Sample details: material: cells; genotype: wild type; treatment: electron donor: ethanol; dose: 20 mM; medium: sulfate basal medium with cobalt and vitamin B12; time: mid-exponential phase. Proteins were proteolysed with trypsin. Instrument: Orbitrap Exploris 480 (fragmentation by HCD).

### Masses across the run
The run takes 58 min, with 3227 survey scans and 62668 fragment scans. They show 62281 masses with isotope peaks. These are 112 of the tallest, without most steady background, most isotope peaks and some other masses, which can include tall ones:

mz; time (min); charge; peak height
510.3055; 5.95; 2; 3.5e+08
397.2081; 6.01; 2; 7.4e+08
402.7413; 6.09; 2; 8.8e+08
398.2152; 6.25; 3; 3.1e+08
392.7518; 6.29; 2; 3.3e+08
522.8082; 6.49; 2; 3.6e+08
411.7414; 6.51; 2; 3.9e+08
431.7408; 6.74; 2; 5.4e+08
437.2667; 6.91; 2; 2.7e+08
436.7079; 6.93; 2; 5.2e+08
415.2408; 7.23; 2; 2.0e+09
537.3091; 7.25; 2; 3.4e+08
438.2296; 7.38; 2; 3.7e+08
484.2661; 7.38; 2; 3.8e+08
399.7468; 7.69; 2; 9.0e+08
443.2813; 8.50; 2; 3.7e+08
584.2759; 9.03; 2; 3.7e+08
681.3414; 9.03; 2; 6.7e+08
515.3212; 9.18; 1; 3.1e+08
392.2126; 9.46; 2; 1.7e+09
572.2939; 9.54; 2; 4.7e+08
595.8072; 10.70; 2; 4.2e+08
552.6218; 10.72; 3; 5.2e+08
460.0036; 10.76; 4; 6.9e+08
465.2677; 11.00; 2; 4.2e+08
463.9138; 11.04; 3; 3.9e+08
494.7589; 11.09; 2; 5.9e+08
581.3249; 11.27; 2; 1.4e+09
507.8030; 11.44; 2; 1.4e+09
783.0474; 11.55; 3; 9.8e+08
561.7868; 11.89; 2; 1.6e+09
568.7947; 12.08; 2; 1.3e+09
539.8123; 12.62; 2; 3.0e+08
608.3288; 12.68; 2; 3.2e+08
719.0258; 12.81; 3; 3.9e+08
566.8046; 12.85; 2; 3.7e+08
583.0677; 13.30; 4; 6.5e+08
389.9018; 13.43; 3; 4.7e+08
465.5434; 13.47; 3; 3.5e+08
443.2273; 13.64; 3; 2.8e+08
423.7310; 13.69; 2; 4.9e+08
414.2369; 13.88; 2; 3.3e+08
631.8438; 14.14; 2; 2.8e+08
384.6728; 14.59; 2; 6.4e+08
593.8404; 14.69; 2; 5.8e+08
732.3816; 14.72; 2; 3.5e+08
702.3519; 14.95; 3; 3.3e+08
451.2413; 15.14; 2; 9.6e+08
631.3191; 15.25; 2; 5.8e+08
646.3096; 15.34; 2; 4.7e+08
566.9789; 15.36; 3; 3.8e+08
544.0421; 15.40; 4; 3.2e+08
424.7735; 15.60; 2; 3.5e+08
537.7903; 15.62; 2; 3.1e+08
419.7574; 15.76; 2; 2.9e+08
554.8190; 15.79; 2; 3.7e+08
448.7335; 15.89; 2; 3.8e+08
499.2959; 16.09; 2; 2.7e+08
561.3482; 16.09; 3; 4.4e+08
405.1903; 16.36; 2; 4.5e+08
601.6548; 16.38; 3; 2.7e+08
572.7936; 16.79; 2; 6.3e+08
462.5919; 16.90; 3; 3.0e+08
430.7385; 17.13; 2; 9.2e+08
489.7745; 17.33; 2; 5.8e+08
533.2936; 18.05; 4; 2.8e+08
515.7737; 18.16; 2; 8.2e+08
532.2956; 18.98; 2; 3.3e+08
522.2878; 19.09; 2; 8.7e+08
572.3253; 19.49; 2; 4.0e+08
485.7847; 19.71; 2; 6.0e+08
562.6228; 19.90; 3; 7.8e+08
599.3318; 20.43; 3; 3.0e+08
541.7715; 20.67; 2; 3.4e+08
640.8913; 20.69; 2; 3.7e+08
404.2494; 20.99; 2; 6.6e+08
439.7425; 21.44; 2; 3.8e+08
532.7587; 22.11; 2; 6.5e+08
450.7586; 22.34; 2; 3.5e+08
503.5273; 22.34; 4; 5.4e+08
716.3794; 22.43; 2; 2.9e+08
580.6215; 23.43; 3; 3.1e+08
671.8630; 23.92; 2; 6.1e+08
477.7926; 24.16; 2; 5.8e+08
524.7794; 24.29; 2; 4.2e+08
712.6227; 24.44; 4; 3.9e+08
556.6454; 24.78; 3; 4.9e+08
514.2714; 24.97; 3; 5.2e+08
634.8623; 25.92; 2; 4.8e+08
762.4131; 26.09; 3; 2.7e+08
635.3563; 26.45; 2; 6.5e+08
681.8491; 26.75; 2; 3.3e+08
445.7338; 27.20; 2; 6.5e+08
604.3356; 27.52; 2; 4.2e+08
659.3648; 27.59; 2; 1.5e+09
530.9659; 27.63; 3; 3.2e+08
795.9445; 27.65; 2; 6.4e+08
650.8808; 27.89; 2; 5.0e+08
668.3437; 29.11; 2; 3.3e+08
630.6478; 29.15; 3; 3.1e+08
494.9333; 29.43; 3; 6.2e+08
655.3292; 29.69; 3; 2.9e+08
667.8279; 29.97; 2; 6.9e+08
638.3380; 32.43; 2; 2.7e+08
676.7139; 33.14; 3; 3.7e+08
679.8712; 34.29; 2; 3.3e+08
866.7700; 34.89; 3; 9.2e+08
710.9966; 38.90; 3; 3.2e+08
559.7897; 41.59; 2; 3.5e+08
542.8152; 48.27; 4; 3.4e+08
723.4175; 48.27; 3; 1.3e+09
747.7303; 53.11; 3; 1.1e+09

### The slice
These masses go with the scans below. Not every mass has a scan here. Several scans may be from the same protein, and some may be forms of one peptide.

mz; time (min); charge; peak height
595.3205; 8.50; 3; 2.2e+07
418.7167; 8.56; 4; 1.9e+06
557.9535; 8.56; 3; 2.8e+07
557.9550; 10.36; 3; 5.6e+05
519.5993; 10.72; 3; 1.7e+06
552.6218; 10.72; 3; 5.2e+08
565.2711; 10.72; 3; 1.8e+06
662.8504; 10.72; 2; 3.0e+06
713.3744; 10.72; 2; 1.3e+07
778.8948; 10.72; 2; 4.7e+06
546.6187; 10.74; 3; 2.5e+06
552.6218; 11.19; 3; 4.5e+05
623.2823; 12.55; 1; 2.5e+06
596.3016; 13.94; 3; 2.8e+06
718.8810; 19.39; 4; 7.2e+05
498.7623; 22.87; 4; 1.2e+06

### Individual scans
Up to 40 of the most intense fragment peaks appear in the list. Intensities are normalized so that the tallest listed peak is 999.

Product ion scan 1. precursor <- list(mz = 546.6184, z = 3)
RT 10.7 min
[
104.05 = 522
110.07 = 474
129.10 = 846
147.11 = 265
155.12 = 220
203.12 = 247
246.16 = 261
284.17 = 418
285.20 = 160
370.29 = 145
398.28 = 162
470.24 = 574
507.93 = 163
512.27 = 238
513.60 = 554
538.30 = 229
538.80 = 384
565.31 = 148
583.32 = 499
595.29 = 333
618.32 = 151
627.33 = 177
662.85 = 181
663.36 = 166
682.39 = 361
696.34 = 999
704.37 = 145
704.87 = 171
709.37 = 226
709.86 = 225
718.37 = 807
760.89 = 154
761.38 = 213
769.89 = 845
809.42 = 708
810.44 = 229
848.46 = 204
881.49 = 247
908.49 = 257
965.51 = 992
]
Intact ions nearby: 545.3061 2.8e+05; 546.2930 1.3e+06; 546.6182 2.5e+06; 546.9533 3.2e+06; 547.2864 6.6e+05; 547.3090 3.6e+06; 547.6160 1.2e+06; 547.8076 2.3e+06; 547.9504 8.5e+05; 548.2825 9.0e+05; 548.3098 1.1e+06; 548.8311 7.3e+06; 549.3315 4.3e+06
Candidates, best first:
1. VMT[-18.0106]AEDKAQVIGEHK - 0.80
2. VMTAED[-18.0106]KAQVIGEHK - 0.05
Positional isomers that this scan does not fully resolve.
Source protein: Small ribosomal subunit protein uS15 (rpsO, A0A4P6HI97, Solidesulfovibrio carbinolicus)
Interpreted peaks, assuming the first: Imm-M (104.05) | Imm-H (110.07) | y1-H2O (129.10) | y1 (147.11) | a2 (203.12) | y2 (284.17) | y4 (470.24) | y14^3 (513.60) | y5-H2O (565.31) | y5 (583.32) | y11-H2O^2 (618.32) | y11^2 (627.33) | y12^2 (662.85) | y6 (682.39) | y13^2 (704.37) | y13^2 13C (704.87) | y14-H2O^2 (760.89) | y14-NH3^2 (761.38) | y14^2 (769.89) | y7 (810.44) | y8 (881.49)

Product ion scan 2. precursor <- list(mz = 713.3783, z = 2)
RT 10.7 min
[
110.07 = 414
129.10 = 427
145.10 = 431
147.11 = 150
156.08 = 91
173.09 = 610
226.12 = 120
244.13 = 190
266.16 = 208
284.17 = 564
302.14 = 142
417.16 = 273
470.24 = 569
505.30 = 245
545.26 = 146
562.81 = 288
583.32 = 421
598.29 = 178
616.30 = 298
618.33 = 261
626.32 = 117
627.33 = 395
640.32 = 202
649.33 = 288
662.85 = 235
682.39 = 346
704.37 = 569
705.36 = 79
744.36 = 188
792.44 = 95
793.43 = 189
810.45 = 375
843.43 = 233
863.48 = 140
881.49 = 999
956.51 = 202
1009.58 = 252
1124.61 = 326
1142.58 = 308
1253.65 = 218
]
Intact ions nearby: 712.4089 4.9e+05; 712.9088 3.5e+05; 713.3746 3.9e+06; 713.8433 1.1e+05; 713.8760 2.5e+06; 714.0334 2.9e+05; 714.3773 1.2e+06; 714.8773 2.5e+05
Candidates, best first:
1. TAEDKAQVIGEHK - 0.99
Source protein: Small ribosomal subunit protein uS15 (rpsO, A0A4P6HI97, Solidesulfovibrio carbinolicus)
Interpreted peaks: Imm-H (110.07) | y1-H2O (129.10) | a2 (145.10) | y1 (147.11) | b2 (173.09) | internal DK (244.13) | y2-H2O (266.16) | y2 (284.17) | b3 (302.14) | b4 (417.16) | y4 (470.24) | y9^2 (505.30) | b5 (545.26) | y10^2 (562.81) | y5 (583.32) | b6-H2O (598.29) | b6 (616.30) | y11-H2O^2 (618.33) | y11^2 (627.33) | b12^2 (640.32) | y12^2 (662.85) | y6 (682.39) | parent-H2O^2 (704.37) | b7 (744.36) | y7-H2O (792.44) | y7-NH3 (793.43) | y7 (810.45) | b8 (843.43) | y8-H2O (863.48) | y8 (881.49) | b9 (956.51) | y9 (1009.58) | y10 (1124.61) | b11 (1142.58) | y11 (1253.65)

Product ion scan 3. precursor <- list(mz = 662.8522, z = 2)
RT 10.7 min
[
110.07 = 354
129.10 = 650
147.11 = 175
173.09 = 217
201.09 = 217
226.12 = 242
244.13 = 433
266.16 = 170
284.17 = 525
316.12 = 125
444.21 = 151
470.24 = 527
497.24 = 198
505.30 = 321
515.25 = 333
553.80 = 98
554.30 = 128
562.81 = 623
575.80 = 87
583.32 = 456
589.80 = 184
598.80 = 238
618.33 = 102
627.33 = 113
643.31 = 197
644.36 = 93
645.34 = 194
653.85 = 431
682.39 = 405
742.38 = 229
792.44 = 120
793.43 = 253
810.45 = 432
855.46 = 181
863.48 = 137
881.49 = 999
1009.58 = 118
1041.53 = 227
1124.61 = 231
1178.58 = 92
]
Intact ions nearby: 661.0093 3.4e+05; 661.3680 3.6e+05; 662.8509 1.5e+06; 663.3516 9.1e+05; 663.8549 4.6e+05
Relative to scan 2, this peptide measures about 101.05 Da lighter. The two peak together, so the shorter may have broken off the longer in the ion source. Recurring here: that scan's y6, y7, y8, y9, y9^2, y10, y10^2 and y11^2. Moved by the same mass: scan 2's b3 to 201.09 (b2 here), b4 to 316.12 (b3 here), b5 to 444.21 (b4 here), b6 to 515.25 (b5 here), b7 to 643.31 (b6 here).
Candidates, best first:
1. AEDKAQVIGEHK - 0.99
Source protein: Small ribosomal subunit protein uS15 (rpsO, A0A4P6HI97, Solidesulfovibrio carbinolicus)
Interpreted peaks: Imm-H (110.07) | y1-H2O (129.10) | y1 (147.11) | a2 (173.09) | b2 (201.09) | internal DK (244.13) | y2-H2O (266.16) | y2 (284.17) | b3 (316.12) | b4 (444.21) | y4 (470.24) | b5-H2O (497.24) | y9^2 (505.30) | b5 (515.25) | y10-H2O^2 (553.80) | y10-NH3^2 (554.30) | y10^2 (562.81) | y5 (583.32) | b11^2 (589.80) | y11-H2O^2 (618.33) | y11^2 (627.33) | b6 (643.31) | parent-H2O^2 (653.85) | y6 (682.39) | b7 (742.38) | y7-H2O (792.44) | y7-NH3 (793.43) | y7 (810.45) | b8 (855.46) | y8-H2O (863.48) | y8 (881.49) | y9 (1009.58) | b10 (1041.53) | y10 (1124.61) | b11 (1178.58)

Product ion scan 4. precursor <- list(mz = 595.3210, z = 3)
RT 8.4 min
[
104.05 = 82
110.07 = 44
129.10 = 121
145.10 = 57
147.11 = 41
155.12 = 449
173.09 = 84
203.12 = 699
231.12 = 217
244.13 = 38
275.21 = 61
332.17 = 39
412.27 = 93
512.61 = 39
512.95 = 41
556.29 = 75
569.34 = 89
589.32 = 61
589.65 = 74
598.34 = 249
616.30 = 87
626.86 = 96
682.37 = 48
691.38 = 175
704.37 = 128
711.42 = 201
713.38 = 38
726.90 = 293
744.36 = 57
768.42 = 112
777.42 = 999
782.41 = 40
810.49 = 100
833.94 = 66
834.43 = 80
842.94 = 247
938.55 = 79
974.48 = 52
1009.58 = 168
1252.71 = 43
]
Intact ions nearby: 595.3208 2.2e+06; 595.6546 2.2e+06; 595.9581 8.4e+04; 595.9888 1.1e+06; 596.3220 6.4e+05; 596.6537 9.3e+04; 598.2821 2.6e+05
Candidates, best first:
1. VMTAEDKAQVIGEHKK - 0.99
Source protein: Small ribosomal subunit protein uS15 (rpsO, A0A4P6HI97, Solidesulfovibrio carbinolicus)
Interpreted peaks: Imm-M (104.05) | Imm-H (110.07) | y1-H2O (129.10) | internal TA-CO (145.10) | y1 (147.11) | internal TA (173.09) | a2 (203.12) | b2 (231.12) | internal DK (244.13) | y2 (275.21) | b3 (332.17) | y3 (412.27) | y10^2 (569.34) | parent-H2O^3 (589.32) | parent-NH3^3 (589.65) | y5 (598.34) | y11^2 (626.86) | y12-H2O^2 (682.37) | y12^2 (691.38) | y6 (711.42) | y13^2 (726.90) | y14-H2O^2 (768.42) | y14^2 (777.42) | y7 (810.49) | y15-H2O^2 (833.94) | y15-NH3^2 (834.43) | y15^2 (842.94) | y8 (938.55) | b9 (974.48) | y9 (1009.58) | y11 (1252.71)

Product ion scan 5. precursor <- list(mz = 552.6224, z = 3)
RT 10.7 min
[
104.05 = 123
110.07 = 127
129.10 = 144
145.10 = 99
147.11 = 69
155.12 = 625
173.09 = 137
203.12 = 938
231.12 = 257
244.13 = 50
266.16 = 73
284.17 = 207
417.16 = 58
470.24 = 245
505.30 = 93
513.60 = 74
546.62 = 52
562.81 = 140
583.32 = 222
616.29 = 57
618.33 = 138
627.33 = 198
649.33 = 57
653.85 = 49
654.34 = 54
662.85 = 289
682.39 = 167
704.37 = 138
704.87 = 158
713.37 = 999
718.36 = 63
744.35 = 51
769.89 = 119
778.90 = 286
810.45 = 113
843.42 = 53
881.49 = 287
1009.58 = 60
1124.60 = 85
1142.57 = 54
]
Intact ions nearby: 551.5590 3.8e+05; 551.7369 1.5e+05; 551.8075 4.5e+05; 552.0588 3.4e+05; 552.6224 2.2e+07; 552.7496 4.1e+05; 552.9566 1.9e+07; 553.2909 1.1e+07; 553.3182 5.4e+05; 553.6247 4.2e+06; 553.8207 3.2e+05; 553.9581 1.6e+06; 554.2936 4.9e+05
Relative to scan 4, the neutral mass is about 128.10 Da lighter. Recurring here: scan 4's b2 and y1. Shifted by that mass: scan 4's y3 to 284.17 (y2 here), y5 to 470.24 (y4 here), y6 to 583.32 (y5 here), y7 to 682.39 (y6 here), y8 to 810.45 (y7 here).
Candidates, best first:
1. VMTAEDKAQVIGEHK - 0.99
Source protein: Small ribosomal subunit protein uS15 (rpsO, A0A4P6HI97, Solidesulfovibrio carbinolicus)
Interpreted peaks: Imm-M (104.05) | Imm-H (110.07) | y1-H2O (129.10) | internal TA-CO (145.10) | y1 (147.11) | internal TA (173.09) | a2 (203.12) | b2 (231.12) | internal DK (244.13) | y2-H2O (266.16) | y2 (284.17) | internal TAED (417.16) | y4 (470.24) | y9^2 (505.30) | parent-H2O^3 (546.62) | y10^2 (562.81) | y5 (583.32) | y11-H2O^2 (618.33) | y11^2 (627.33) | y12-H2O^2 (653.85) | y12-NH3^2 (654.34) | y12^2 (662.85) | y6 (682.39) | y13-H2O^2 (704.37) | y13-NH3^2 (704.87) | y13^2 (713.37) | y14-H2O^2 (769.89) | y14^2 (778.90) | y7 (810.45) | y8 (881.49) | y9 (1009.58) | y10 (1124.60)

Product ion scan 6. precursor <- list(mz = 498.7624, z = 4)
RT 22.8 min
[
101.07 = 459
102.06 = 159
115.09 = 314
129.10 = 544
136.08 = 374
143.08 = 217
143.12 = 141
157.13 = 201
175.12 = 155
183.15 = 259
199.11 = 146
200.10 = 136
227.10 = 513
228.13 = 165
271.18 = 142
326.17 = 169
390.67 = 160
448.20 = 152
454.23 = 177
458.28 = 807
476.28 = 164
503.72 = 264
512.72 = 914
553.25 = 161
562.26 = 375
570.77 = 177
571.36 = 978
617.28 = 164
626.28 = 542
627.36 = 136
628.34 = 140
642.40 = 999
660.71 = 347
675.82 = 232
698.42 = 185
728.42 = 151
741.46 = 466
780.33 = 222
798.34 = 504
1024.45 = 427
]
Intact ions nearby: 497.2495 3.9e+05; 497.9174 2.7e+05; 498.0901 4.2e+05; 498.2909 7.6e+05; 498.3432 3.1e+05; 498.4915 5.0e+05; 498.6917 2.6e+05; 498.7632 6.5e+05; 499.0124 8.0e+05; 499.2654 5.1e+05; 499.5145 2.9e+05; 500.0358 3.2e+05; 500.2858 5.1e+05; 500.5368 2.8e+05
Candidates, best first:
1. KHDGDTGSPEVQVALLT[-18.0106]SR - 0.55
2. KHDGDTGSPEVQVALLTS[-18.0106]R - 0.35
Positional isomers that this scan does not fully resolve.
Source protein: Small ribosomal subunit protein uS15 (rpsO, A0A4P6HI97, Solidesulfovibrio carbinolicus)
Interpreted peaks, assuming the first: Imm-Q (101.07) | Imm-E (102.06) | y1 (175.12) | internal PE-CO (199.11) | internal PE (227.10) | internal VQ (228.13) | internal PEV (326.17) | b8-H2O^2 (390.67) | b9^2 (448.20) | internal PEVQ (454.23) | y4 (458.28) | y9-NH3^2 (476.28) | b10-H2O^2 (503.72) | b10^2 (512.72) | b5 (553.25) | b11^2 (562.26) | y5 (571.36) | b12-H2O^2 (617.28) | b12^2 (626.28) | y6 (642.40) | b13^2 (675.82) | y7 (741.46) | b8-H2O (780.33) | b8 (798.34) | b10 (1024.45)

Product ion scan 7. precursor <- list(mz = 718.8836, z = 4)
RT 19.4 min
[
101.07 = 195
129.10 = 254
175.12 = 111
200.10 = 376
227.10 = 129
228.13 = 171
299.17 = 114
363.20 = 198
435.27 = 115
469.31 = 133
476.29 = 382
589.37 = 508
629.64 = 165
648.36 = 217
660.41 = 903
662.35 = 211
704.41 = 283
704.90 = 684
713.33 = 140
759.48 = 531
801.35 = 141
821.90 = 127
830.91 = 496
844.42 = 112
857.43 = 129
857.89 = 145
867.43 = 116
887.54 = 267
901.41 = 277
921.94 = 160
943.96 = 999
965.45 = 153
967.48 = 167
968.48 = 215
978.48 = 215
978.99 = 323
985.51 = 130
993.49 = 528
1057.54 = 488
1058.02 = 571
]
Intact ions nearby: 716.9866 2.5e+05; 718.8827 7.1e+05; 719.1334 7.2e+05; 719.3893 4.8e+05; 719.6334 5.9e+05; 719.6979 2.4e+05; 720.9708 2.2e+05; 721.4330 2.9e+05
Candidates, best first:
1. AQVIGEHKKHDGDTGSPEVQVALLTSR - 0.90
Source protein: Small ribosomal subunit protein uS15 (rpsO, A0A4P6HI97, Solidesulfovibrio carbinolicus)
Interpreted peaks: Imm-Q (101.07) | y1 (175.12) | b2 (200.10) | internal PE (227.10) | internal QV (228.13) | b3 (299.17) | y3 (363.20) | y8-H2O^2 (435.27) | y4 (476.29) | y5 (589.37) | b18^3 (629.64) | y6 (660.41) | y7 (759.48) | b16-H2O^2 (821.90) | b16^2 (830.91) | y8 (887.54) | b18^2 (943.96) | b19^2 (993.49)

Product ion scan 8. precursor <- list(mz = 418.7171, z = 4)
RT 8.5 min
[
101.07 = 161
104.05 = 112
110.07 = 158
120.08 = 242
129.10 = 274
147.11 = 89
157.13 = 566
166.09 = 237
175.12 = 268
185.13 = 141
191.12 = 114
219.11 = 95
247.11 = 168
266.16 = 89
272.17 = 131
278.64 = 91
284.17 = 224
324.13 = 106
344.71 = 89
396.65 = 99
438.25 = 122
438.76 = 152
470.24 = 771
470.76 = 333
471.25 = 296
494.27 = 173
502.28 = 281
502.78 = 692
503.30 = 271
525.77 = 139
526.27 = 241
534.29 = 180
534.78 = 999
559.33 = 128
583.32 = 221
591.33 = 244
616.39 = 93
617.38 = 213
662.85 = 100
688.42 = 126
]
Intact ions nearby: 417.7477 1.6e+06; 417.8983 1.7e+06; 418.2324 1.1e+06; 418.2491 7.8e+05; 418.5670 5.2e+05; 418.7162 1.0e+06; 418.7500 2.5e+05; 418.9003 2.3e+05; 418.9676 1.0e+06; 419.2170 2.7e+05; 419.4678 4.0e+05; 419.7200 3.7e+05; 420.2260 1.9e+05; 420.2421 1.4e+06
Relative to scan 5, the neutral mass is about 15.99 Da heavier. The peaks in common include scan 5's y1, y2, y4, y5 and y12^2. Moved by the same mass: scan 5's b2 to 247.11.
Candidates, best first:
1. VM[+15.9949]TAEDKAQVIGEHK - 0.90
Source protein: Small ribosomal subunit protein uS15 (rpsO, A0A4P6HI97, Solidesulfovibrio carbinolicus)
Interpreted peaks: Imm-Q (101.07) | Imm-M (104.05) | Imm-H (110.07) | y1-H2O (129.10) | y1 (147.11) | b2 (247.11) | y2-H2O (266.16) | y2 (284.17) | internal GEH (324.13) | y4 (470.24) | y5 (583.32) | y12^2 (662.85)

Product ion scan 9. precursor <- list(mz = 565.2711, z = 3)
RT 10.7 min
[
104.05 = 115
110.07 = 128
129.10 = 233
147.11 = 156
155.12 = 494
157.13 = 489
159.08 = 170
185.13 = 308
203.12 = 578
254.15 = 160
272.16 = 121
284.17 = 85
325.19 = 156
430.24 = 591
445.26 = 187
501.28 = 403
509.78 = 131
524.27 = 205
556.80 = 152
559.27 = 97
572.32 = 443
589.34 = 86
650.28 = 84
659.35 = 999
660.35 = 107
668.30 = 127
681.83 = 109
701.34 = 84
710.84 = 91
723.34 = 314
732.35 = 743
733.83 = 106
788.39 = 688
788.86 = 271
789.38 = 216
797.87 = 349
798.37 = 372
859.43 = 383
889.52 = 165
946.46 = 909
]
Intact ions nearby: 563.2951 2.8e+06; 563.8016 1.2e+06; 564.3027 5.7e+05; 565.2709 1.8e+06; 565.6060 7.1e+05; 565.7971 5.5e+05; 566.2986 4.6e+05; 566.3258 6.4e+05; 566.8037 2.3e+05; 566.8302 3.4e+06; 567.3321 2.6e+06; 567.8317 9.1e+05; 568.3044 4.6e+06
Candidates, best first:
1. VMTAEDKAQVIGEHK with a calcium ion in place of two protons (+37.947 Da); the site is not settled - 0.40
Source protein: Small ribosomal subunit protein uS15 (rpsO, A0A4P6HI97, Solidesulfovibrio carbinolicus), if the peptide is right
Interpreted peaks: Imm-M (104.05) | Imm-H (110.07) | y1-H2O (129.10) | y1 (147.11) | a2 (203.12) | y2 (284.17) | y9^2 (524.27) | parent-H2O^3 (559.27) | y12^2 (681.83) | y13-H2O^2 (723.34) | y13^2 (732.35) | y14-H2O^2 (788.86) | y14^2 (797.87) | y14^2 13C (798.37)

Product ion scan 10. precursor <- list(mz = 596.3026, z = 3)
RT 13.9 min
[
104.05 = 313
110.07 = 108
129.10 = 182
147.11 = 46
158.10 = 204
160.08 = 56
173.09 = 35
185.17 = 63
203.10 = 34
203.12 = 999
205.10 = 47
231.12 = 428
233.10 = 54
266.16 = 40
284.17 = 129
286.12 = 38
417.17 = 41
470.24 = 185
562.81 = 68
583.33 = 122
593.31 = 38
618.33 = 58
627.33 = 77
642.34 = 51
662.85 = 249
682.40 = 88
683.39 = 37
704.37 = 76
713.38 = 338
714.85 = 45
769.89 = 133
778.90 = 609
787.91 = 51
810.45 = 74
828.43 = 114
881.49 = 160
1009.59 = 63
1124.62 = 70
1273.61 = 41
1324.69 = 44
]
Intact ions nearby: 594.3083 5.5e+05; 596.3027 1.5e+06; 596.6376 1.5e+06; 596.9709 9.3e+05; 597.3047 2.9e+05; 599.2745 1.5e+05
Compared with scan 5, the neutral mass is about 131.04 Da heavier. Recurring here: that scan's y8, y9, y10, y10^2, y11^2, y12^2, y13^2 and y14^2.
Candidates, best first:
1. MVMTAEDKAQVIGEHK - 0.99
Source protein: Small ribosomal subunit protein uS15 (rpsO, A0A4P6HI97, Solidesulfovibrio carbinolicus)
Interpreted peaks: Imm-M (104.05) | Imm-H (110.07) | y1-H2O (129.10) | y1 (147.11) | internal TA (173.09) | a2 (203.12) | internal MT-CO (205.10) | b2 (231.12) | internal MT (233.10) | y2-H2O (266.16) | y2 (284.17) | internal TAED (417.17) | y4 (470.24) | y10^2 (562.81) | y5 (583.33) | y11-H2O^2 (618.33) | y11^2 (627.33) | y12^2 (662.85) | y6 (682.40) | y13-H2O^2 (704.37) | y13^2 (713.38) | y14-H2O^2 (769.89) | y14^2 (778.90) | y7 (810.45) | y15^2 (828.43) | y8 (881.49) | y9 (1009.59) | y10 (1124.62) | y12 (1324.69)

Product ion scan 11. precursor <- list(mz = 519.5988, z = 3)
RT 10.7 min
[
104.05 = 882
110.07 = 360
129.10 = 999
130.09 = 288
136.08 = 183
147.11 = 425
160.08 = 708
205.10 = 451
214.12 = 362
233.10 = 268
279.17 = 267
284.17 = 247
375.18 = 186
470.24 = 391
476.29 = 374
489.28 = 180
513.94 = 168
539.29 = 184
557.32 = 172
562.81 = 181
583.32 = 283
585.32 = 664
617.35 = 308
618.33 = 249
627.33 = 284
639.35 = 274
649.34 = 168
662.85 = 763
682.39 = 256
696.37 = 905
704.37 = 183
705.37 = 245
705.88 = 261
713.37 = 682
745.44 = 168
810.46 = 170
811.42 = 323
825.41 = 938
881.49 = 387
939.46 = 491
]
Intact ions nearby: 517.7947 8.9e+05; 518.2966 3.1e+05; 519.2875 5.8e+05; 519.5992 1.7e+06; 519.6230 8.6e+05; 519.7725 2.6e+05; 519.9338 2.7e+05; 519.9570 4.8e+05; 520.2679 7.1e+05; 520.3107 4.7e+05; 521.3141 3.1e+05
Compared with scan 5, the neutral mass is about 99.07 Da lighter. The two peak together, so the shorter may have broken off the longer in the ion source. Recurring here: scan 5's y5, y6, y7, y8, y10^2, y11^2, y12^2 and y13^2.
Candidates, best first:
1. MTAEDKAQVIGEHK - 0.99
Source protein: Small ribosomal subunit protein uS15 (rpsO, A0A4P6HI97, Solidesulfovibrio carbinolicus)
Interpreted peaks: Imm-M (104.05) | Imm-H (110.07) | y1-H2O (129.10) | y1-NH3 (130.09) | y1 (147.11) | a2 (205.10) | b2 (233.10) | y2 (284.17) | y4 (470.24) | y10^2 (562.81) | y5 (583.32) | y11^2 (627.33) | y12^2 (662.85) | y6 (682.39) | y13-H2O^2 (704.37) | y13^2 (713.37) | y7 (810.46) | y8 (881.49)

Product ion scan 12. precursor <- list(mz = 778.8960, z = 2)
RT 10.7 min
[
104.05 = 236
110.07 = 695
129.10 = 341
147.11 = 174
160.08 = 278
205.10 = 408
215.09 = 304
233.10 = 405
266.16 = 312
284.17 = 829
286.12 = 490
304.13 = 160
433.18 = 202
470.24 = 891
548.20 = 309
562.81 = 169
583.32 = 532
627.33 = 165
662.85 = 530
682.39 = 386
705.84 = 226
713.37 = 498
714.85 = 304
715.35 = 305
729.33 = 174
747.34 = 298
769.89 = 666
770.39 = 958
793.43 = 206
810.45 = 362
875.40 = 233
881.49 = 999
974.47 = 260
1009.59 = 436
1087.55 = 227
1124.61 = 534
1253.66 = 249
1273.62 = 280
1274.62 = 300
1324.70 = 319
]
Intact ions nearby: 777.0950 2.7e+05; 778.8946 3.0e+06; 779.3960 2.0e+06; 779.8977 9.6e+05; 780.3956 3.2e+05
Same neutral mass as scan 11, at another charge and at about the same time. Recurring here: scan 11's y5, y6, y7, y8, y10^2, y11^2, y12^2 and y13^2.
Candidates, best first:
1. MTAEDKAQVIGEHK - 0.99
Source protein: Small ribosomal subunit protein uS15 (rpsO, A0A4P6HI97, Solidesulfovibrio carbinolicus)
Interpreted peaks: Imm-M (104.05) | Imm-H (110.07) | y1-H2O (129.10) | y1 (147.11) | a2 (205.10) | b2-H2O (215.09) | b2 (233.10) | y2-H2O (266.16) | y2 (284.17) | b3-H2O (286.12) | b3 (304.13) | b4 (433.18) | y4 (470.24) | b5 (548.20) | y10^2 (562.81) | y5 (583.32) | y11^2 (627.33) | y12^2 (662.85) | y6 (682.39) | b13^2 (705.84) | y13^2 (713.37) | b7-H2O (729.33) | b7 (747.34) | parent-H2O^2 (769.89) | parent-H2O^2 13C (770.39) | y7-NH3 (793.43) | y7 (810.45) | b8 (875.40) | y8 (881.49) | b9 (974.47) | y9 (1009.59) | b10 (1087.55) | y10 (1124.61) | y11 (1253.66) | b12 (1273.62) | b12 13C (1274.62) | y12 (1324.70)

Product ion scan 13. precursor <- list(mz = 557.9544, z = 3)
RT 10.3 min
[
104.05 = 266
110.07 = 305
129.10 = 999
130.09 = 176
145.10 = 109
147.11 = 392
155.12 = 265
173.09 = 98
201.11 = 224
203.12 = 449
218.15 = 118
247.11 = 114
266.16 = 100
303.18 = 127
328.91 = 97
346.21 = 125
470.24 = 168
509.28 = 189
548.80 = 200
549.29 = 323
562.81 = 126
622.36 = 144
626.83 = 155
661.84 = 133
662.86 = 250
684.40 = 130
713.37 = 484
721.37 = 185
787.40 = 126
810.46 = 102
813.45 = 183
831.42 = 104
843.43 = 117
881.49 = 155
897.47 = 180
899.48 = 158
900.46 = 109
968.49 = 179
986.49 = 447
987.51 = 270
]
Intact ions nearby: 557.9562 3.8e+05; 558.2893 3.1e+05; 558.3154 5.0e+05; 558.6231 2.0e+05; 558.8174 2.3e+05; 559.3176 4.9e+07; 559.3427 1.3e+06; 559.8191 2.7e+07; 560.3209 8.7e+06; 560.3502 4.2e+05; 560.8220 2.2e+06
Same neutral mass as scan 8, in a different charge state, but 2 min later. Shared peaks include scan 8's b2, y1, y4 and y12^2.
Candidates, best first:
1. VM[+15.9949]TAEDKAQVIGEHK - 0.99
Source protein: Small ribosomal subunit protein uS15 (rpsO, A0A4P6HI97, Solidesulfovibrio carbinolicus)
Interpreted peaks: Imm-M (104.05) | Imm-H (110.07) | y1-H2O (129.10) | y1-NH3 (130.09) | y1 (147.11) | b2 (247.11) | y2-H2O (266.16) | y4 (470.24) | y10^2 (562.81) | y12^2 (662.86) | y13^2 (713.37) | y7 (810.46) | y8 (881.49)
Likely also present: KSNYLYGAAK, charge 2, m/z 557.80; its peaks: y2 (218.15) | y4 (346.21) | y5 (509.28) | y6 (622.36) | y8 (899.48) | b9 (968.49)

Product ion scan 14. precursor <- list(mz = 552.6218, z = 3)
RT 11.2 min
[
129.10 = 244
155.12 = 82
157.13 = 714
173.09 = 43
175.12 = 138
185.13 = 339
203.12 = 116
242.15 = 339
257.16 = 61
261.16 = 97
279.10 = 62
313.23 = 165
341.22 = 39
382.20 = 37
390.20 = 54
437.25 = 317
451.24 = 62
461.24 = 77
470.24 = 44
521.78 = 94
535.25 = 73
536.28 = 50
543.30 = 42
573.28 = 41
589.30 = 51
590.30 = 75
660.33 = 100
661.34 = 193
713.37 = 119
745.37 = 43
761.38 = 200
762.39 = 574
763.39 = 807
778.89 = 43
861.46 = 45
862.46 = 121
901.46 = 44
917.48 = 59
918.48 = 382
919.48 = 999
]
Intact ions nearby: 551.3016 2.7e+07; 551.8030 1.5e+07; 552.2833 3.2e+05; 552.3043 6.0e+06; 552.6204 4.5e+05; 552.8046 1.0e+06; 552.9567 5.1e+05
Same precursor as scan 5. Shared peaks include scan 5's y4, y13^2 and y14^2.
Candidates, best first:
1. VMTAEDKAQVIGEHK - 0.60
Source protein: Small ribosomal subunit protein uS15 (rpsO, A0A4P6HI97, Solidesulfovibrio carbinolicus), if the peptide is right
Interpreted peaks: y1-H2O (129.10) | a2 (203.12) | y4 (470.24) | y13^2 (713.37) | y14^2 (778.89)
Likely also present: ALGVTAQAEGGK, charge 2, m/z 551.30; its peaks: b2 (185.13) | b3 (242.15) | y3 (261.16) | y4 (390.20) | y5 (461.24) | y6 (589.30) | y7 (660.33) | y8 (761.38)

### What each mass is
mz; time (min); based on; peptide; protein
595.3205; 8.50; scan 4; VMTAEDKAQVIGEHKK; rpsO
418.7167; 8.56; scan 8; VM[+15.9949]TAEDKAQVIGEHK; rpsO
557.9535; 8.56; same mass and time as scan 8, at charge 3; VM[+15.9949]TAEDKAQVIGEHK; rpsO
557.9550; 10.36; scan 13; VM[+15.9949]TAEDKAQVIGEHK; rpsO
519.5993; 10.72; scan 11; MTAEDKAQVIGEHK; rpsO
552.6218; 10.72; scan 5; VMTAEDKAQVIGEHK; rpsO
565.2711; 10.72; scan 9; VMTAEDKAQVIGEHK with a calcium ion in place of two protons (+37.947 Da) (unlocalised) (only a guess); rpsO, if the peptide is right
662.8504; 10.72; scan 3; AEDKAQVIGEHK; rpsO
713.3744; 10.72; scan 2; TAEDKAQVIGEHK; rpsO
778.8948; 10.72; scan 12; MTAEDKAQVIGEHK; rpsO
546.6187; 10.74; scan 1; VMT[-18.0106]AEDKAQVIGEHK (site uncertain); rpsO
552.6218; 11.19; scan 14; VMTAEDKAQVIGEHK (uncertain); rpsO, if the peptide is right
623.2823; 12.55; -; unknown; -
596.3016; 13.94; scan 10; MVMTAEDKAQVIGEHK; rpsO
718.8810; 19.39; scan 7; AQVIGEHKKHDGDTGSPEVQVALLTSR; rpsO
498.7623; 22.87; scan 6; KHDGDTGSPEVQVALLT[-18.0106]SR (site uncertain); rpsO

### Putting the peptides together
- Scans 1, 2, 3, 4, 5, 6, 7, 8, 10, 11, 12 and 13: 8 peptides of Small ribosomal subunit protein uS15 (rpsO, A0A4P6HI97, Solidesulfovibrio carbinolicus). These scans cover residues 1-35 of its 89 residues. Scans 9 and 14 may belong here too.